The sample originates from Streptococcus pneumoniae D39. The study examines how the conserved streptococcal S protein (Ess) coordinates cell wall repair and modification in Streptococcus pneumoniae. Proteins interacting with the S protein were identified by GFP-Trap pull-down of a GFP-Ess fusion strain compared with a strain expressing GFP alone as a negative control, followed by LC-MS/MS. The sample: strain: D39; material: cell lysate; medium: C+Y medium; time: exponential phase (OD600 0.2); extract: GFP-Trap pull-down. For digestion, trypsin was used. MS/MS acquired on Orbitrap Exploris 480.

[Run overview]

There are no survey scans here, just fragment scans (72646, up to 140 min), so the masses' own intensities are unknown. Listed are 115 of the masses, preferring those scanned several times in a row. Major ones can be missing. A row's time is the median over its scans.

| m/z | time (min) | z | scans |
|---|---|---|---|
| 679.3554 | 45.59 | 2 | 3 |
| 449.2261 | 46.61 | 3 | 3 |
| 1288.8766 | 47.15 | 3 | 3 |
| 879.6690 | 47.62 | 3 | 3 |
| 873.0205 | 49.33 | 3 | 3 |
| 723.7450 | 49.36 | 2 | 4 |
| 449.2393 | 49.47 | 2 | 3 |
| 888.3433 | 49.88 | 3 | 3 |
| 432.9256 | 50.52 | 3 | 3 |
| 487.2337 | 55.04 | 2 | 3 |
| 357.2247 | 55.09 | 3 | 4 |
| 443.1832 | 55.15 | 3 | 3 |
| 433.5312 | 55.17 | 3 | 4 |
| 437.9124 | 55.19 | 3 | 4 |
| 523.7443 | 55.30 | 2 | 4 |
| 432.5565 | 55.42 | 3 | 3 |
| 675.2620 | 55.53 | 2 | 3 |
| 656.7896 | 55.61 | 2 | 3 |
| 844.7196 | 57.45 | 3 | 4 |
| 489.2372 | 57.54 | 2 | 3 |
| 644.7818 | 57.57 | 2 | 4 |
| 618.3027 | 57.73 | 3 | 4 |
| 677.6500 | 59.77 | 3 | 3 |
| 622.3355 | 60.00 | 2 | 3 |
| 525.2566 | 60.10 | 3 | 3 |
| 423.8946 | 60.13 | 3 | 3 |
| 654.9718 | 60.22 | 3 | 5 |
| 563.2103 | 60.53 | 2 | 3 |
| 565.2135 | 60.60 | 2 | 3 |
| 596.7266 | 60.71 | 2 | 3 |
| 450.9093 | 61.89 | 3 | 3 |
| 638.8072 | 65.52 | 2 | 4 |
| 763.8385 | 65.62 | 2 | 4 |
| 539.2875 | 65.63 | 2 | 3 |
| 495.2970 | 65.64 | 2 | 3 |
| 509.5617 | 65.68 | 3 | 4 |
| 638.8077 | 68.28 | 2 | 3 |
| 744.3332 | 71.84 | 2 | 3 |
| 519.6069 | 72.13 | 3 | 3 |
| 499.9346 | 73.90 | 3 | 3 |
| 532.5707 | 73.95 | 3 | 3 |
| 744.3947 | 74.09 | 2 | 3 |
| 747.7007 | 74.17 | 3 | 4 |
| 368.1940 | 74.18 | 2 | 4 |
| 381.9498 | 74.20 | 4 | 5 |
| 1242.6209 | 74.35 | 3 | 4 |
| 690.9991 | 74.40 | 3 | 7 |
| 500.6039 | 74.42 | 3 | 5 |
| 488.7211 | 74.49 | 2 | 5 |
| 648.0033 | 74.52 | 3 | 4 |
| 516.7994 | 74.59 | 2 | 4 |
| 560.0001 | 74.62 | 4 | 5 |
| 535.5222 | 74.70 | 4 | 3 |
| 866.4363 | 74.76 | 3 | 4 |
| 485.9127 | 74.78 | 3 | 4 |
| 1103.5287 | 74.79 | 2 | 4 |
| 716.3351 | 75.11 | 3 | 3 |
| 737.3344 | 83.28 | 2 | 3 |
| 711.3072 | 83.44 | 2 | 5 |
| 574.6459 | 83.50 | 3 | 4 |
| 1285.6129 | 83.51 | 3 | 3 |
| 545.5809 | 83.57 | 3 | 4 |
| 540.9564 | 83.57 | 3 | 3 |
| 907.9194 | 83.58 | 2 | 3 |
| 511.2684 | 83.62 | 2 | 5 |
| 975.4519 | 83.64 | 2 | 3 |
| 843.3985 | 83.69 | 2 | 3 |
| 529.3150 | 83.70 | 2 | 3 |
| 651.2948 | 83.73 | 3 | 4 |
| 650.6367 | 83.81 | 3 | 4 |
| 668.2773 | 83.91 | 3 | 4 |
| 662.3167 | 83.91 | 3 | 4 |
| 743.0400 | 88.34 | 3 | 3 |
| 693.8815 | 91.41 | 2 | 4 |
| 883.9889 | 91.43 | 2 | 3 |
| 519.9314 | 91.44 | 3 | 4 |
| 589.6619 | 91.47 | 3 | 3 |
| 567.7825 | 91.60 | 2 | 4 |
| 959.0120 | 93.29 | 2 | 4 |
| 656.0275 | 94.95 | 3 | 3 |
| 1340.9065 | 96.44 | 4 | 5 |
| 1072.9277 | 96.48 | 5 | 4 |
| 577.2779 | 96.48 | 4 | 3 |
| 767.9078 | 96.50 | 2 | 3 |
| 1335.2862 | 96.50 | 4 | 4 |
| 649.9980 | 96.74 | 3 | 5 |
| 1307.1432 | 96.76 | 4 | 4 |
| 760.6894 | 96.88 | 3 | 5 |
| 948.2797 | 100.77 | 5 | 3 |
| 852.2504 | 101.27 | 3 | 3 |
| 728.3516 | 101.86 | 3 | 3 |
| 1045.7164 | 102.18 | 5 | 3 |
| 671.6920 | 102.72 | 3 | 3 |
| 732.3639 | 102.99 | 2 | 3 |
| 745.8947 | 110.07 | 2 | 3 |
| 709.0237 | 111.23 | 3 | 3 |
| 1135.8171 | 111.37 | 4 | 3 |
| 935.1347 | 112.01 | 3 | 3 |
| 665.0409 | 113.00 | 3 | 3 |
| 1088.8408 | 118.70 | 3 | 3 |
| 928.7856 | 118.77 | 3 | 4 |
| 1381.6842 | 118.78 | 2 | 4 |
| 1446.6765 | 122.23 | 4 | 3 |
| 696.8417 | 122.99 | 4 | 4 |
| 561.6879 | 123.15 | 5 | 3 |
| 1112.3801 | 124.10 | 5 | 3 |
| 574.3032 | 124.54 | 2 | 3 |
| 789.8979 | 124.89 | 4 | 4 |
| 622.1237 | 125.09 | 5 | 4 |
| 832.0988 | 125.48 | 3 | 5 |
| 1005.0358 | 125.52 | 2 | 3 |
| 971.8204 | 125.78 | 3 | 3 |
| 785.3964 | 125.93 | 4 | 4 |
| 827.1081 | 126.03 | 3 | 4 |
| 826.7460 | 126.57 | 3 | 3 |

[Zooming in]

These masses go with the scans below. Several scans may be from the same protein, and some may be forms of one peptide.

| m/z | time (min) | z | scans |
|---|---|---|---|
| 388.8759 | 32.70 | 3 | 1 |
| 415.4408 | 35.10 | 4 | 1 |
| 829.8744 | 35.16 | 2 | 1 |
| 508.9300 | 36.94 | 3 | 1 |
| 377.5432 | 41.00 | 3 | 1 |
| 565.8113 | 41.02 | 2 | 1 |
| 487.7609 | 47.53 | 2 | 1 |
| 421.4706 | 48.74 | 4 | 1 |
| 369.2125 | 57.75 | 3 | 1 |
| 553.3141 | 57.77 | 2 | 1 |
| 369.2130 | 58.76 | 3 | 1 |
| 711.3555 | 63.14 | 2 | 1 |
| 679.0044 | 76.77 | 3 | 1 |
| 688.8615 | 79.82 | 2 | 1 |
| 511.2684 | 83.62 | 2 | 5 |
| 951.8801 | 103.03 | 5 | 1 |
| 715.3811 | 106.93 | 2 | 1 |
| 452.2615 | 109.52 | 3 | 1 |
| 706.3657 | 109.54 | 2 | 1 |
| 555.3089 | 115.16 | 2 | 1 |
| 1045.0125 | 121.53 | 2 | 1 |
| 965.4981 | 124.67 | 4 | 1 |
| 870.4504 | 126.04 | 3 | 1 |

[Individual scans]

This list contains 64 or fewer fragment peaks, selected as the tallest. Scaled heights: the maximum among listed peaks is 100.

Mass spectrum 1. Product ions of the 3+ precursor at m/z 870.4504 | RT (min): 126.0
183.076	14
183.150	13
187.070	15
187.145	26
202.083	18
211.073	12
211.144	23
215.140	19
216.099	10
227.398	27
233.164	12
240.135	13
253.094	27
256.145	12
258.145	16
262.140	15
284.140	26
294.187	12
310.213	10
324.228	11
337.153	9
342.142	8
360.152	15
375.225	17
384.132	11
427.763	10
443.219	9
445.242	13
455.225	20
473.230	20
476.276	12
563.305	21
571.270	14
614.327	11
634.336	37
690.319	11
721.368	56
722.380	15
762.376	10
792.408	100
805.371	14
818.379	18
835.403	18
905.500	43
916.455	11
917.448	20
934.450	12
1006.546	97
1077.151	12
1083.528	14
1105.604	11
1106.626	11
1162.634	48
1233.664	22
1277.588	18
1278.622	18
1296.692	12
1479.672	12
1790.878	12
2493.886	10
Fragment annotation:
| m/z | ion |
|---|---|
| 187.145 | TL-28 internal |
| 202.083 | b2 |
| 215.140 | TL internal |
| 216.099 | NT internal |
| 240.135 | GVT-18 internal |
| 258.145 | GVT internal |
| 262.140 | y2 |
| 342.142 | b4-18 |
| 360.152 | b4 |
| 375.225 | y3 |
| 445.242 | a5 |
| 455.225 | b5-18 |
| 473.230 | b5 |
| 476.276 | y4 |
| 563.305 | y5 |
| 634.336 | y6 |
| 690.319 | b7-17 |
| 721.368 | y7 |
| 792.408 | y8 |
| 818.379 | b8-17 |
| 835.403 | b8 |
| 905.500 | y9 |
| 916.455 | b9-18 |
| 917.448 | b9-17 |
| 934.450 | b9 |
| 1006.546 | y10 |
| 1105.604 | y11 |
| 1162.634 | y12 |
| 1233.664 | y13 |
| 1277.588 | b12 |
Ranked matches: {"SNTGIYAQVIDDVAGVTLASASTLDK": "almost certain"}
Protein: Large ribosomal subunit protein uL18 (rplR, Q04MM0)

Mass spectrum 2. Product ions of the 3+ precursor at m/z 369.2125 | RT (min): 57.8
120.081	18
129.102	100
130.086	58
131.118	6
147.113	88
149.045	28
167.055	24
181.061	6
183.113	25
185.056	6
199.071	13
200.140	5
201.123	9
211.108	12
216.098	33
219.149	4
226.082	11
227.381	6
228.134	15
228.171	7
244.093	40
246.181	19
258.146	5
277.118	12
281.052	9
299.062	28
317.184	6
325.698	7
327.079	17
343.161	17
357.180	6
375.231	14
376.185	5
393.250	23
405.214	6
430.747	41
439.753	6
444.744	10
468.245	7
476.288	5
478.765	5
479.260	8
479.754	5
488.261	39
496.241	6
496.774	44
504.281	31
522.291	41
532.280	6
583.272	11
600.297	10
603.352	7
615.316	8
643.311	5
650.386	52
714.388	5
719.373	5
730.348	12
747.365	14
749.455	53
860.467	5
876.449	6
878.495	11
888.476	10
Fragment annotation:
| m/z | ion |
|---|---|
| 120.081 | Imm-F |
| 129.102 | y1-18 |
| 130.086 | y1-17 |
| 147.113 | y1 |
| 200.140 | a2 |
| 211.108 | b2-17 |
| 216.098 | NE-28 internal |
| 226.082 | NE-18 internal |
| 228.134 | b2 |
| 228.171 | y2-18 |
| 244.093 | NE internal |
| 246.181 | y2 |
| 258.146 | KE internal |
| 277.118 | EF internal |
| 317.184 | y5-17^2 |
| 325.698 | y5^2 |
| 343.161 | NEV internal |
| 357.180 | b3 |
| 375.231 | y6^2 |
| 376.185 | EFV internal |
| 393.250 | y3 |
| 405.214 | KEF internal |
| 430.747 | y7-18^2 |
| 439.753 | y7^2 |
| 488.261 | y8-17^2 |
| 496.774 | y8^2 |
| 504.281 | y4-18 |
| 522.291 | y4 |
| 650.386 | y5 |
| 749.455 | y6 |
| 878.495 | y7 |
Ranked matches: {"LNEVKEFVK": "almost certain"}
Protein: Large ribosomal subunit protein uL29 (rpmC, Q04MM8)

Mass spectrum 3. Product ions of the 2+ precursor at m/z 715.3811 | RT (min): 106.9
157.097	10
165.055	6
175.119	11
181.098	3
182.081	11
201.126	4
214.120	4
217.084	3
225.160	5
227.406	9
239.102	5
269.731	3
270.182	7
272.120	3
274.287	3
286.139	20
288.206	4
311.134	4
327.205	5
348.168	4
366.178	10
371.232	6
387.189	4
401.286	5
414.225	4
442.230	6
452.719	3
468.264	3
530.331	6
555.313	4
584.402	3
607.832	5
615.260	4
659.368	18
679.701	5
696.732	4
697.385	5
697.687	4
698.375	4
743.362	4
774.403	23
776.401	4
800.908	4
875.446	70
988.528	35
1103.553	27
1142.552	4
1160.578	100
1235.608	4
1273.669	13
Fragment annotation:
| m/z | ion |
|---|---|
| 157.097 | b2 |
| 175.119 | y1 |
| 217.084 | TD internal |
| 270.182 | b3 |
| 286.139 | IGD internal |
| 288.206 | y2 |
| 327.205 | b4 |
| 387.189 | GDIT internal |
| 401.286 | y3 |
| 442.230 | b5 |
| 530.331 | y4 |
| 555.313 | b6 |
| 659.368 | y5 |
| 774.403 | y6 |
| 875.446 | y7 |
| 988.528 | y8 |
| 1103.553 | y9 |
| 1142.552 | b11 |
| 1160.578 | y10 |
| 1273.669 | y11 |
Ranked matches: {"GVIGDITDEELLR": "almost certain"}
Protein: Potassium uptake protein, Trk family protein (SPD_0077, A0A0H2ZNB5)

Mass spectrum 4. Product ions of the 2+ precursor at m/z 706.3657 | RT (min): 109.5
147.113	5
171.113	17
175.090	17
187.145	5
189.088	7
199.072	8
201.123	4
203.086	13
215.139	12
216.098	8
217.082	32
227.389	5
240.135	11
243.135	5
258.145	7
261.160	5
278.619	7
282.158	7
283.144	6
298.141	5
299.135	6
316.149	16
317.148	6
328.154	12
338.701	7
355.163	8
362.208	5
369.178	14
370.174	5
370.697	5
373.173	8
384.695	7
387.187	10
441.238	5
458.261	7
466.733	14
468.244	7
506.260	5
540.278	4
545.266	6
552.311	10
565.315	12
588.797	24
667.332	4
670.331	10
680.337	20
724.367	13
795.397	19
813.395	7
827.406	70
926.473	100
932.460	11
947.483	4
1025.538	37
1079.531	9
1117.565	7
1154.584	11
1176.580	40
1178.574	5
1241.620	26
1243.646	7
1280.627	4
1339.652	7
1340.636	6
Fragment annotation:
| m/z | ion |
|---|---|
| 171.113 | b2 |
| 189.088 | SE-28 internal |
| 199.072 | SE-18 internal |
| 201.123 | IS internal |
| 217.082 | SE internal |
| 240.135 | b3-18 |
| 258.145 | b3 |
| 298.141 | SEV-18 internal |
| 316.149 | SEV internal |
| 369.178 | b4-18 |
| 387.187 | b4 |
| 468.244 | b5-18 |
| 565.315 | y5 |
| 680.337 | y6 |
| 827.406 | y7 |
| 926.473 | y8 |
| 1025.538 | y9 |
| 1117.565 | b11 |
| 1154.584 | y10 |
| 1241.620 | y11 |
| 1280.627 | b12 |
Ranked matches: {"GISEVVFDRGGYL": "almost certain"}
Protein: Large ribosomal subunit protein uL18 (rplR, Q04MM0)

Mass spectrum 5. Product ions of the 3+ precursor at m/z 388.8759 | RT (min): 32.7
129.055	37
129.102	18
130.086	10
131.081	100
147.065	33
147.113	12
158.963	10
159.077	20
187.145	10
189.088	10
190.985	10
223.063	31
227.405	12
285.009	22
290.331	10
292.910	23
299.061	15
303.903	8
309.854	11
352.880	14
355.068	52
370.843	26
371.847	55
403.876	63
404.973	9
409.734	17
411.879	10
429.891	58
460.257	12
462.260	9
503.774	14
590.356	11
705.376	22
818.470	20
Fragment annotation:
| m/z | ion |
|---|---|
| 129.102 | y1-18 |
| 130.086 | y1-17 |
| 131.081 | a2 |
| 147.113 | y1 |
| 159.077 | b2 |
| 409.734 | y7^2 |
| 460.257 | y8^2 |
| 462.260 | y4 |
| 503.774 | y9^2 |
| 590.356 | y5 |
| 705.376 | y6 |
| 818.470 | y7 |
Ranked matches: {"SASTLDKEVSK": "almost certain"}
Protein: Large ribosomal subunit protein uL18 (rplR, Q04MM0)

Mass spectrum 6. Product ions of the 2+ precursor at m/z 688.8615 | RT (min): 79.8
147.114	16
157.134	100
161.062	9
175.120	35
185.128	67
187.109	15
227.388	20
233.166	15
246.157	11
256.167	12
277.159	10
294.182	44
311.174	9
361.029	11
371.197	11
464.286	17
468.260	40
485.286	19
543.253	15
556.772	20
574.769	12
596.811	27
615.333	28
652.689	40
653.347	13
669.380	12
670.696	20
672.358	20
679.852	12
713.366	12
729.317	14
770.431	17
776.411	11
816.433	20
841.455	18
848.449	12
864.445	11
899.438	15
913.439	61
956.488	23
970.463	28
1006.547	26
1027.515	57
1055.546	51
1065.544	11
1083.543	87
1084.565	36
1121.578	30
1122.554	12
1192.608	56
Fragment annotation:
| m/z | ion |
|---|---|
| 157.134 | a2 |
| 185.128 | b2 |
| 256.167 | b3 |
| 277.159 | y2-17 |
| 294.182 | y2 |
| 371.197 | b4 |
| 464.286 | y4 |
| 468.260 | y8^2 |
| 596.811 | y11^2 |
| 653.347 | y12^2 |
| 669.380 | b7 |
| 679.852 | precursor-18^2 |
| 864.445 | y7 |
| 913.439 | b9 |
| 970.463 | b10 |
| 1006.547 | y9 |
| 1065.544 | b11-18 |
| 1083.543 | b11 |
| 1121.578 | y10 |
| 1192.608 | y11 |
Ranked matches: {"ALADAAREN[Deamidated]GLKF": "almost certain"}
Protein: Large ribosomal subunit protein uL18 (rplR, Q04MM0)

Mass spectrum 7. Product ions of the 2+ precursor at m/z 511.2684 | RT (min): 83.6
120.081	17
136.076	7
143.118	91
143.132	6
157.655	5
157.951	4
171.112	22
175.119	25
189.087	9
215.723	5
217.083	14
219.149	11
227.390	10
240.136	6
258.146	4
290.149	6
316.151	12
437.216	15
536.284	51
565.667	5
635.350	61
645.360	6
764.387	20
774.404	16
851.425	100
Relative to scan 4, the neutral mass is about 390.19 Da lighter. The peaks in common include that scan's b2 and b3. Moved by the same mass: that scan's y5 to 175.119 (y1 here), y6 to 290.149 (y2 here), y7 to 437.216 (y3 here), y8 to 536.284 (y4 here), y9 to 635.350 (y5 here).
Fragment annotation:
| m/z | ion |
|---|---|
| 120.081 | Imm-F |
| 143.118 | a2 |
| 171.112 | b2 |
| 175.119 | y1 |
| 189.087 | SE-28 internal |
| 217.083 | SE internal |
| 240.136 | b3-18 |
| 258.146 | b3 |
| 290.149 | y2 |
| 316.151 | SEV internal |
| 437.216 | y3 |
| 536.284 | y4 |
| 635.350 | y5 |
| 764.387 | y6 |
| 851.425 | y7 |
Ranked matches: {"GISEVVFDR": "almost certain"}
Protein: Large ribosomal subunit protein uL18 (rplR, Q04MM0)

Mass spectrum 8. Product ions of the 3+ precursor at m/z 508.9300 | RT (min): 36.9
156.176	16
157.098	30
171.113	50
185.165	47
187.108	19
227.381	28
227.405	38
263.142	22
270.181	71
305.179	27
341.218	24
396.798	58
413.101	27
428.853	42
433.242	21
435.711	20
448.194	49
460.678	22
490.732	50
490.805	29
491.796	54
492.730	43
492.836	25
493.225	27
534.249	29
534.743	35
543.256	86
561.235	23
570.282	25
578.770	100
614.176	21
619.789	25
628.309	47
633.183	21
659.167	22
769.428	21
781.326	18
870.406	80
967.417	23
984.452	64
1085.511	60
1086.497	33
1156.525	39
Fragment annotation:
| m/z | ion |
|---|---|
| 157.098 | b2 |
| 171.113 | GI internal |
| 270.181 | b3 |
| 305.179 | y3 |
| 341.218 | GIVA internal |
| 433.242 | y4 |
| 435.711 | y8^2 |
| 492.730 | y9^2 |
| 534.249 | y10-18^2 |
| 534.743 | y10-17^2 |
| 543.256 | y10^2 |
| 578.770 | y11^2 |
| 619.789 | y12-17^2 |
| 628.309 | y12^2 |
| 870.406 | y8 |
| 967.417 | y9-17 |
| 984.452 | y9 |
| 1085.511 | y10 |
| 1156.525 | y11 |
Ranked matches: {"VGIVATNGENHQSAK": "almost certain"}
Protein: Xanthine/uracil permease family protein (SPD_0267, A0A0H2ZMJ6)

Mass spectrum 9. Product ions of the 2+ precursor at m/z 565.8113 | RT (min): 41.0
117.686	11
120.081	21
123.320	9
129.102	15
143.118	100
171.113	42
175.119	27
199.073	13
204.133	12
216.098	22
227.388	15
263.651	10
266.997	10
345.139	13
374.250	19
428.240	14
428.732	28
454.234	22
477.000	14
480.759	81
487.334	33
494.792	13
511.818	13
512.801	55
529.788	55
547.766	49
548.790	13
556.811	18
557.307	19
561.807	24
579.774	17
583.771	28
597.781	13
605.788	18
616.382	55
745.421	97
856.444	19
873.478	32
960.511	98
Fragment annotation:
| m/z | ion |
|---|---|
| 143.118 | a2 |
| 171.113 | b2 |
| 175.119 | y1 |
| 216.098 | SQ internal |
| 345.139 | SQE internal |
| 374.250 | y3 |
| 428.240 | y7-18^2 |
| 428.732 | y7-17^2 |
| 480.759 | y8^2 |
| 487.334 | y4 |
| 556.811 | precursor-18^2 |
| 616.382 | y5 |
| 745.421 | y6 |
| 856.444 | y7-17 |
| 873.478 | y7 |
| 960.511 | y8 |
Ranked matches: {"GLSQEELAKR": "almost certain"}
Protein: Large ribosomal subunit protein uL29 (rpmC, Q04MM8)

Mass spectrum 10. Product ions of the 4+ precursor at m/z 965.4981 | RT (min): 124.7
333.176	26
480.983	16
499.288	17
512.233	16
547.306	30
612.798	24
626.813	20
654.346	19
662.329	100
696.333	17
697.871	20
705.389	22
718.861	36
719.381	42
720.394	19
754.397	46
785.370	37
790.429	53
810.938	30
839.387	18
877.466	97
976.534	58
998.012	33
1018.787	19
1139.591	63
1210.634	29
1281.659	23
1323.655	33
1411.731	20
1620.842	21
Fragment annotation:
| m/z | ion |
|---|---|
| 333.176 | y3 |
| 547.306 | y5 |
| 626.813 | b12^2 |
| 662.329 | b13^2 |
| 718.861 | b14^2 |
| 719.381 | y7 |
| 754.397 | b15^2 |
| 790.429 | y8 |
| 810.938 | b16^2 |
| 877.466 | y9 |
| 976.534 | y10 |
| 998.012 | y20^2 |
| 1139.591 | y11 |
| 1210.634 | y12 |
| 1281.659 | y13 |
| 1323.655 | b13 |
| 1620.842 | b16 |
Ranked matches: {"VIAEGKPANNEEALALIMPSGETLEAAYVSATATIGEK": "highly likely"}
Protein: Elongation factor Ts (tsf, Q04HW4)

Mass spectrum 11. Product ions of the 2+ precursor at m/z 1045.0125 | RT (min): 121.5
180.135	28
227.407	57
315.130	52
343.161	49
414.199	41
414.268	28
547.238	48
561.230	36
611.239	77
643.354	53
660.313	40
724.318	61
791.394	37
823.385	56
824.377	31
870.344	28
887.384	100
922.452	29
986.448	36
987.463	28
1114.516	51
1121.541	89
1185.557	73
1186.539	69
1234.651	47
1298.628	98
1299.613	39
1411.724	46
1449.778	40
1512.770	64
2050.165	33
Fragment annotation:
| m/z | ion |
|---|---|
| 315.130 | DQA internal |
| 343.161 | b3 |
| 414.199 | b4 |
| 547.238 | y5-64 |
| 611.239 | y5 |
| 724.318 | y6 |
| 791.394 | b7 |
| 823.385 | y7-64 |
| 870.344 | y7-17 |
| 887.384 | y7 |
| 922.452 | y8-64 |
| 986.448 | y8 |
| 1114.516 | y9 |
| 1185.557 | y10 |
| 1298.628 | y11 |
| 1411.724 | y12 |
| 1512.770 | y13 |
Ranked matches: {"VDQAYTLLAQVYIM[Oxidation]DDSK": "almost certain"}
Protein: Elongation factor Ts (tsf, Q04HW4)

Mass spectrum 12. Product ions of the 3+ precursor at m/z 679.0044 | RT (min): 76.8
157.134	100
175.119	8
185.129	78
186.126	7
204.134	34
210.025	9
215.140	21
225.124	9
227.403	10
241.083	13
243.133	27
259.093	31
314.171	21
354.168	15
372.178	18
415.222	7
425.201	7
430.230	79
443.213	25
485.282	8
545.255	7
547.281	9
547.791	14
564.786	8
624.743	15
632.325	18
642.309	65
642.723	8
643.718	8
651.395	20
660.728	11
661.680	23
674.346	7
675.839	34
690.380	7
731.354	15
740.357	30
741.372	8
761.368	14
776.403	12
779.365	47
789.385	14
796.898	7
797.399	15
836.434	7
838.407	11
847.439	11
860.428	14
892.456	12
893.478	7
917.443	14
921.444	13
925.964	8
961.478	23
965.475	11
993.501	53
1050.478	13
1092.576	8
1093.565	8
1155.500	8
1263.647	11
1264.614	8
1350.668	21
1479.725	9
Fragment annotation:
| m/z | ion |
|---|---|
| 157.134 | a2 |
| 185.129 | b2 |
| 186.126 | y2-18 |
| 204.134 | y2 |
| 215.140 | TI internal |
| 225.124 | LE-18 internal |
| 241.083 | EE-18 internal |
| 243.133 | LE internal |
| 259.093 | EE internal |
| 314.171 | b3 |
| 354.168 | LEE-18 internal |
| 372.178 | LEE internal |
| 415.222 | a4 |
| 425.201 | b4-18 |
| 430.230 | y4 |
| 443.213 | b4 |
| 545.255 | y5 |
| 632.325 | y12^2 |
| 642.309 | y6 |
| 675.839 | y13^2 |
| 731.354 | y14-18^2 |
| 740.357 | y14^2 |
| 761.368 | y7-18 |
| 779.365 | y7 |
| 796.898 | y15^2 |
| 892.456 | y8 |
| 917.443 | y17-17^2 |
| 993.501 | y9 |
| 1092.576 | y10 |
| 1263.647 | y12 |
| 1350.668 | y13 |
| 1479.725 | y14 |
Ranked matches: {"ALEEIESGNVTIHPDPEGK": "almost certain"}
Protein: DNA-directed RNA polymerase subunit omega (rpoZ, Q04J38)

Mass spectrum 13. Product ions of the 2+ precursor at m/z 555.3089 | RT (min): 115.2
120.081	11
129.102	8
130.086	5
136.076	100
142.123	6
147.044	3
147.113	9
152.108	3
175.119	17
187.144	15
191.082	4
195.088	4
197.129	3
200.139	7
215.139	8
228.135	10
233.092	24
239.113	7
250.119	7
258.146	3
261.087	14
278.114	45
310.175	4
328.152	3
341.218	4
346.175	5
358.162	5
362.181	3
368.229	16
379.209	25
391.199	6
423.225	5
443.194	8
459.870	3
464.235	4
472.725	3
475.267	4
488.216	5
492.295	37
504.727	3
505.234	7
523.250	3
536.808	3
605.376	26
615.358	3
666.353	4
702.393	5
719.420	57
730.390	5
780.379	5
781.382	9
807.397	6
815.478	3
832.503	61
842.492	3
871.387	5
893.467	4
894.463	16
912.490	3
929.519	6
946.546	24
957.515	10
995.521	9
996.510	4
Fragment annotation:
| m/z | ion |
|---|---|
| 120.081 | Imm-F |
| 136.076 | Imm-Y |
| 175.119 | y1 |
| 200.139 | NL-28 internal |
| 228.135 | NL internal |
| 250.119 | a2 |
| 261.087 | b2-17 |
| 278.114 | b2 |
| 341.218 | LNI internal |
| 362.181 | y3-17 |
| 379.209 | y3 |
| 391.199 | b3 |
| 475.267 | y4-17 |
| 488.216 | b4-17 |
| 492.295 | y4 |
| 605.376 | y5 |
| 702.393 | y6-17 |
| 719.420 | y6 |
| 815.478 | y7-17 |
| 832.503 | y7 |
| 929.519 | y8-17 |
| 946.546 | y8 |
Ranked matches: {"YNLNILGFR": "almost certain"}
Protein: Potassium uptake protein, Trk family protein (SPD_0077, A0A0H2ZNB5)

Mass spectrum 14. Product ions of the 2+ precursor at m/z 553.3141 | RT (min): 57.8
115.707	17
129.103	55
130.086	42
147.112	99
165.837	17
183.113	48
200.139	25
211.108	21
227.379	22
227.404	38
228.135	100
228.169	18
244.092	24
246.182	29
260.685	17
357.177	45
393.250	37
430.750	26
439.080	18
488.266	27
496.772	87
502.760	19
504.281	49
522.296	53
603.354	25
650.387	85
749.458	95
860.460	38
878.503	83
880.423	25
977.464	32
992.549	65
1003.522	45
The same neutral mass as scan 2, in a different charge state and at about the same time. The peaks in common include scan 2's y1, y2, y3, y4, y5, y6, y7 and y8^2.
Fragment annotation:
| m/z | ion |
|---|---|
| 129.103 | y1-18 |
| 130.086 | y1-17 |
| 147.112 | y1 |
| 200.139 | a2 |
| 211.108 | b2-17 |
| 228.135 | b2 |
| 228.169 | y2-18 |
| 244.092 | NE internal |
| 246.182 | y2 |
| 357.177 | b3 |
| 393.250 | y3 |
| 430.750 | y7-18^2 |
| 488.266 | y8-17^2 |
| 496.772 | y8^2 |
| 504.281 | y4-18 |
| 522.296 | y4 |
| 650.387 | y5 |
| 749.458 | y6 |
| 860.460 | b7 |
| 878.503 | y7 |
| 992.549 | y8 |
Ranked matches: {"LNEVKEFVK": "almost certain"}
Protein: Large ribosomal subunit protein uL29 (rpmC, Q04MM8)

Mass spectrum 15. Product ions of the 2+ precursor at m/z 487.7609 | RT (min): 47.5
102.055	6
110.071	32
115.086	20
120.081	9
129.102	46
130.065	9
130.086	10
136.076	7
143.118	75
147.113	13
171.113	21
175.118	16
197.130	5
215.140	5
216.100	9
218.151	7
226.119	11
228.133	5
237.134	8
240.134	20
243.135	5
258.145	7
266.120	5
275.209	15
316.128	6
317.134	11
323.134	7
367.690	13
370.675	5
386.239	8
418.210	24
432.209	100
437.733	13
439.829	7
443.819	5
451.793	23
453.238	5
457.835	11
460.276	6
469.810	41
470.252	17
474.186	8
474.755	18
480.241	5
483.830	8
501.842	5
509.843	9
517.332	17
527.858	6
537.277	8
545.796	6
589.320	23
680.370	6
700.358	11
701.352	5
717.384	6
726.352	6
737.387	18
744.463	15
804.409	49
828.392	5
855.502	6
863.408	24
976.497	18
Against scan 9, this peptide measures about 156.10 Da lighter. Recurring here: scan 9's b2. Moved by the same mass: scan 9's y3 to 218.151 (y2 here), y5 to 460.276 (y4 here), y6 to 589.320 (y5 here), y7 to 717.384 (y6 here), y8 to 804.409 (y7 here).
Fragment annotation:
| m/z | ion |
|---|---|
| 102.055 | Imm-E |
| 129.102 | y1-18 |
| 130.086 | y1-17 |
| 143.118 | a2 |
| 147.113 | y1 |
| 171.113 | b2 |
| 218.151 | y2 |
| 240.134 | b3-18 |
| 258.145 | b3 |
| 460.276 | y4 |
| 474.186 | SQEE internal |
| 589.320 | y5 |
| 700.358 | y6-17 |
| 717.384 | y6 |
| 804.409 | y7 |
Ranked matches: {"GLSQEELAK": "almost certain"}
Protein: Large ribosomal subunit protein uL29 (rpmC, Q04MM8)

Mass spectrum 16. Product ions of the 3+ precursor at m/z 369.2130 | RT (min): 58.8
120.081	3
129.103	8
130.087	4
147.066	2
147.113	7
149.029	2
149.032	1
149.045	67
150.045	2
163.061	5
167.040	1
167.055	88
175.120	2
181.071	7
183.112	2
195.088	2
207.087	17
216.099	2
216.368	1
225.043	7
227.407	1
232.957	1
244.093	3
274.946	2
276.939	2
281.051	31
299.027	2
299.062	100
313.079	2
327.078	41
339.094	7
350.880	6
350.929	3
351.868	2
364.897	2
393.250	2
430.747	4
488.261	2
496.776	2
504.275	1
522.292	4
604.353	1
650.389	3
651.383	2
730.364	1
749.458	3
Same precursor as scan 2. Recurring here: that scan's y1, y3, y4, y5, y6 and y8^2.
Fragment annotation:
| m/z | ion |
|---|---|
| 120.081 | Imm-F |
| 129.103 | y1-18 |
| 130.087 | y1-17 |
| 147.113 | y1 |
| 393.250 | y3 |
| 430.747 | y7-18^2 |
| 488.261 | y8-17^2 |
| 496.776 | y8^2 |
| 522.292 | y4 |
| 650.389 | y5 |
| 749.458 | y6 |
Ranked matches: {"LNEVKEFVK": "highly likely"}
Protein: Large ribosomal subunit protein uL29 (rpmC, Q04MM8)

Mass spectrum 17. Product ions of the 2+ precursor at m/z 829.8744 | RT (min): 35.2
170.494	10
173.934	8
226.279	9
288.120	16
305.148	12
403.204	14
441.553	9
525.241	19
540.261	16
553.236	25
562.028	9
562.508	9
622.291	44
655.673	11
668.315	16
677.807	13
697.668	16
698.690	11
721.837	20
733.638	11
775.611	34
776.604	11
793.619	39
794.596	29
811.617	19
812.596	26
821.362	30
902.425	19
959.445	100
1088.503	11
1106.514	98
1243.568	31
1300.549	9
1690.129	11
Fragment annotation:
| m/z | ion |
|---|---|
| 288.120 | b3 |
| 403.204 | y4 |
| 525.241 | a5 |
| 540.261 | y5 |
| 553.236 | b5 |
| 622.291 | y11^2 |
| 668.315 | y6 |
| 677.807 | y12-17^2 |
| 721.837 | y13^2 |
| 821.362 | precursor-17^2 |
| 902.425 | y8 |
| 959.445 | y9 |
| 1106.514 | y10 |
| 1243.568 | y11 |
Ranked matches: {"TDAQHFGAYQHNGGR": "almost certain"}
Protein: Elongation factor Ts (tsf, Q04HW4)

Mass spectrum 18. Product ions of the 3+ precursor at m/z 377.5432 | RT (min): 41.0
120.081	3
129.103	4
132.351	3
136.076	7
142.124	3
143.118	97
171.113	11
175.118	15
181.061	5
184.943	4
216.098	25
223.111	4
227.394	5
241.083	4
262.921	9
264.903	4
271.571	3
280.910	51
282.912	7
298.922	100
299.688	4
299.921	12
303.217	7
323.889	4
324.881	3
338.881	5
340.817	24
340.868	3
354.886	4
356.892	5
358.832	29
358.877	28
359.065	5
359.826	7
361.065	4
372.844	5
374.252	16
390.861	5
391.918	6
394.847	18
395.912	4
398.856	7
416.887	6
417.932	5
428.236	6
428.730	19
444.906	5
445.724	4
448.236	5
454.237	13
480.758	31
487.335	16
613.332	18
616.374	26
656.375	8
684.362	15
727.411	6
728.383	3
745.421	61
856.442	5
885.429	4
Same neutral mass as scan 9, in a different charge state and at about the same time. The peaks in common include scan 9's b2, y1, y3, y4, y5, y6 and y8^2.
Fragment annotation:
| m/z | ion |
|---|---|
| 143.118 | a2 |
| 171.113 | b2 |
| 175.118 | y1 |
| 299.688 | y5-18^2 |
| 303.217 | y2 |
| 374.252 | y3 |
| 428.236 | y7-18^2 |
| 428.730 | y7-17^2 |
| 480.758 | y8^2 |
| 487.335 | y4 |
| 616.374 | y5 |
| 727.411 | y6-18 |
| 728.383 | y6-17 |
| 745.421 | y6 |
| 856.442 | y7-17 |
Ranked matches: {"GLSQEELAKR": "almost certain"}
Protein: Large ribosomal subunit protein uL29 (rpmC, Q04MM8)

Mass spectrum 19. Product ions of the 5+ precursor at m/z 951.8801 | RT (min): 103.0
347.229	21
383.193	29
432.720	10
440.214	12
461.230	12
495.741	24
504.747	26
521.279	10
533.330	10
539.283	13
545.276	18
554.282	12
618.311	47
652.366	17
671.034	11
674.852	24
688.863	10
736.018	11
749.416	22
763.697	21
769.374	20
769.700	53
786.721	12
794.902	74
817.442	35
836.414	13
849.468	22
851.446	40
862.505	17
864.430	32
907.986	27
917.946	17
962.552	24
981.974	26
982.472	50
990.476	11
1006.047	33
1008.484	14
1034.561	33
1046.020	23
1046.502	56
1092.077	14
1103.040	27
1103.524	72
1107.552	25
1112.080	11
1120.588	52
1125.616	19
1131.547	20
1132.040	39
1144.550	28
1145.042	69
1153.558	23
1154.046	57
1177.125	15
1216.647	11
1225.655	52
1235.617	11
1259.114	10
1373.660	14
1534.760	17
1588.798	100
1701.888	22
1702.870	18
Fragment annotation: nothing assigned
Ranked matches: not identified

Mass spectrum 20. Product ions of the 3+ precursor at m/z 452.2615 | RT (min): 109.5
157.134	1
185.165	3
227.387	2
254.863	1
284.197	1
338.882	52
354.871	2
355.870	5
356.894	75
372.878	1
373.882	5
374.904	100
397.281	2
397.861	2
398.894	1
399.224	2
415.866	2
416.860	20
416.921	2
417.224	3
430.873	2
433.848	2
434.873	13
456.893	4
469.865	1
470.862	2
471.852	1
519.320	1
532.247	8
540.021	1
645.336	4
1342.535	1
Fragment annotation: nothing assigned
Ranked matches: none found

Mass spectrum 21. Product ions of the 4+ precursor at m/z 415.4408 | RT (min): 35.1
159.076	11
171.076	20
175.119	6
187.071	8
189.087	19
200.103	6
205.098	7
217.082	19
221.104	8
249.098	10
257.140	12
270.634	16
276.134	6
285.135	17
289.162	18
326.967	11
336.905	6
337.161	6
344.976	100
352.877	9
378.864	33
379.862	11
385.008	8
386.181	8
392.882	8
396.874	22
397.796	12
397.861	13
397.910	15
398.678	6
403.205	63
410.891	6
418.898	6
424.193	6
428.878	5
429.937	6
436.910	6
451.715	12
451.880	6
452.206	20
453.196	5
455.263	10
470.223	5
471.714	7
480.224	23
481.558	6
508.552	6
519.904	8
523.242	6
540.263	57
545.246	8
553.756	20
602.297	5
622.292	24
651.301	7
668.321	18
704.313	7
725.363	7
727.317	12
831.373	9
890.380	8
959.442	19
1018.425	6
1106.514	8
Same neutral mass as scan 17, in a different charge state and at about the same time. Recurring here: scan 17's y4, y5, y6, y9, y10 and y11^2.
Fragment annotation:
| m/z | ion |
|---|---|
| 159.076 | DA-28 internal |
| 175.119 | y1 |
| 187.071 | DA internal |
| 189.087 | a2 |
| 200.103 | AQ internal |
| 205.098 | FG internal |
| 217.082 | b2 |
| 257.140 | HF-28 internal |
| 270.634 | y5^2 |
| 276.134 | FGA internal |
| 285.135 | HF internal |
| 289.162 | y3 |
| 337.161 | AQH internal |
| 386.181 | y4-17 |
| 403.205 | y4 |
| 451.715 | y8^2 |
| 471.714 | y9-17^2 |
| 480.224 | y9^2 |
| 481.558 | y13^3 |
| 519.904 | y14^3 |
| 523.242 | y5-17 |
| 540.263 | y5 |
| 545.246 | y10-17^2 |
| 553.756 | y10^2 |
| 622.292 | y11^2 |
| 651.301 | y6-17 |
| 668.321 | y6 |
| 959.442 | y9 |
| 1106.514 | y10 |
Ranked matches: {"TDAQHFGAYQHNGGR": "almost certain"}
Protein: Elongation factor Ts (tsf, Q04HW4)

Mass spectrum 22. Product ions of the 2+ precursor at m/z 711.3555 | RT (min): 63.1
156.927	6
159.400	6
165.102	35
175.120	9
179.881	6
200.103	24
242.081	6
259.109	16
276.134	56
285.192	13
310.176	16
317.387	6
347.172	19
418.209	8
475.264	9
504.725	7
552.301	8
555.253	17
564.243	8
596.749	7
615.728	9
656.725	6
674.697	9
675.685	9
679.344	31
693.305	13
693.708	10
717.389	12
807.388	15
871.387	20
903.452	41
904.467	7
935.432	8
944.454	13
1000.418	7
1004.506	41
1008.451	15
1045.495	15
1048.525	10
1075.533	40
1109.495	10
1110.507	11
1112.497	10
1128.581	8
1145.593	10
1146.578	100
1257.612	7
Fragment annotation:
| m/z | ion |
|---|---|
| 175.120 | y1 |
| 200.103 | QA internal |
| 259.109 | b2-17 |
| 276.134 | b2 |
| 347.172 | b3 |
| 418.209 | b4 |
| 475.264 | y4 |
| 717.389 | y6 |
| 903.452 | y8 |
| 1004.506 | y9 |
| 1075.533 | y10 |
| 1128.581 | y11-18 |
| 1146.578 | y11 |
| 1257.612 | y12-17 |
Ranked matches: {"FQAATGQ[Deamidated]LEQTAR": "almost certain"}
Protein: Large ribosomal subunit protein uL29 (rpmC, Q04MM8)

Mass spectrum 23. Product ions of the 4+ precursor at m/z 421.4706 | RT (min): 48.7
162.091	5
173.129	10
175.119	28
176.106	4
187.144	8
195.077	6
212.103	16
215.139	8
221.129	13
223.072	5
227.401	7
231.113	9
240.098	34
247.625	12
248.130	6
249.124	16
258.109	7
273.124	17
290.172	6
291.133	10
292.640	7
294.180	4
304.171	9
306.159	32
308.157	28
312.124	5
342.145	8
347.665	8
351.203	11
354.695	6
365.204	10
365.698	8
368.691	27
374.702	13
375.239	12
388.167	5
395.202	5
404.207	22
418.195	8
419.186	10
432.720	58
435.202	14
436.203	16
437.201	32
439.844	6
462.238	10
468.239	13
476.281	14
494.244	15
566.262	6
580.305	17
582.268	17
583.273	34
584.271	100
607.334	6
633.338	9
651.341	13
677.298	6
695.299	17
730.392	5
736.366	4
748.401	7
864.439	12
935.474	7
Fragment annotation:
| m/z | ion |
|---|---|
| 176.106 | y3^2 |
| 240.098 | EAG-18 internal |
| 247.625 | b4^2 |
| 258.109 | EAG internal |
| 294.180 | y2 |
| 304.171 | b5^2 |
| 351.203 | y3 |
| 365.204 | b3 |
| 365.698 | y7-18^2 |
| 368.691 | b6^2 |
| 374.702 | y7^2 |
| 395.202 | b7-18^2 |
| 404.207 | b7^2 |
| 432.720 | b8^2 |
| 462.238 | y4-17 |
| 468.239 | b9^2 |
| 494.244 | b4 |
| 580.305 | y5 |
| 607.334 | b5 |
| 633.338 | y6-18 |
| 651.341 | y6 |
| 730.392 | y7-18 |
| 736.366 | b6 |
| 748.401 | y7 |
| 864.439 | b8 |
| 935.474 | b9 |
Ranked matches: {"RAHELEAGAPATQGFK": "almost certain"}
Protein: DNA-directed RNA polymerase subunit omega (rpoZ, Q04J38)

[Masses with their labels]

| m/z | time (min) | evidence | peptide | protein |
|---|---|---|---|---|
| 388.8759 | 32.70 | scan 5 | SASTLDKEVSK | rplR |
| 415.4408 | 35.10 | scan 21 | TDAQHFGAYQHNGGR | tsf |
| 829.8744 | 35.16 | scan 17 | TDAQHFGAYQHNGGR | tsf |
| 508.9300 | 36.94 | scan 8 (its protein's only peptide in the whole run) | VGIVATNGENHQSAK | Xanthine/uracil permease family protein (A0A0H2ZMJ6) (rests on one peptide) |
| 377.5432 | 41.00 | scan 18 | GLSQEELAKR | rpmC |
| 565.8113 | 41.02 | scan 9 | GLSQEELAKR | rpmC |
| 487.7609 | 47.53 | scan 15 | GLSQEELAK | rpmC |
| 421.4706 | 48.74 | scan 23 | RAHELEAGAPATQGFK | rpoZ |
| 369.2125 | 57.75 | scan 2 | LNEVKEFVK | rpmC |
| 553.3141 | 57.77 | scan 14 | LNEVKEFVK | rpmC |
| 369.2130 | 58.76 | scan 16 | LNEVKEFVK | rpmC |
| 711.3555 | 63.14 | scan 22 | FQAATGQ[Deamidated]LEQTAR | rpmC |
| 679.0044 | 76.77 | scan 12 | ALEEIESGNVTIHPDPEGK | rpoZ |
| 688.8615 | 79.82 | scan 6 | ALADAAREN[Deamidated]GLKF | rplR |
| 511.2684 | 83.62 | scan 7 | GISEVVFDR | rplR |
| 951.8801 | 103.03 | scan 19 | unknown | - |
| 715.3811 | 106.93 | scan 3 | GVIGDITDEELLR | Potassium uptake protein, Trk family protein (A0A0H2ZNB5) |
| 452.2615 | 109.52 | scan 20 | unknown | - |
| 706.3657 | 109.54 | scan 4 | GISEVVFDRGGYL | rplR |
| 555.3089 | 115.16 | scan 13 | YNLNILGFR | Potassium uptake protein, Trk family protein (A0A0H2ZNB5) |
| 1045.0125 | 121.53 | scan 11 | VDQAYTLLAQVYIM[Oxidation]DDSK | tsf |
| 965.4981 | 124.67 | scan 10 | VIAEGKPANNEEALALIMPSGETLEAAYVSATATIGEK | tsf |
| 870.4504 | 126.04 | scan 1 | SNTGIYAQVIDDVAGVTLASASTLDK | rplR |

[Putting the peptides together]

- Scans 1, 4, 5, 6 and 7: 5 peptides of Large ribosomal subunit protein uL18 (rplR, Q04MM0). These scans cover residues 36-65, 87-99 and 106-118 of its 118 residues.
- Scans 2, 9, 14, 15, 16, 18 and 22: 4 peptides of Large ribosomal subunit protein uL29 (rpmC, Q04MM8). These scans cover residues 3-11, 15-24 and 37-49 of its 68 residues.
- Scans 3 and 13: 2 peptides of Potassium uptake protein, Trk family protein (SPD_0077, A0A0H2ZNB5). These scans cover residues 49-61 and 173-181 of its 221 residues.
- Scans 10, 11, 17 and 21: 3 peptides of Elongation factor Ts (tsf, Q04HW4). These scans cover residues 99-136, 148-162 and 283-300 of its 346 residues.
- Scans 12 and 23: 2 peptides of DNA-directed RNA polymerase subunit omega (rpoZ, Q04J38). These scans cover residues 27-42 and 50-68 of its 104 residues.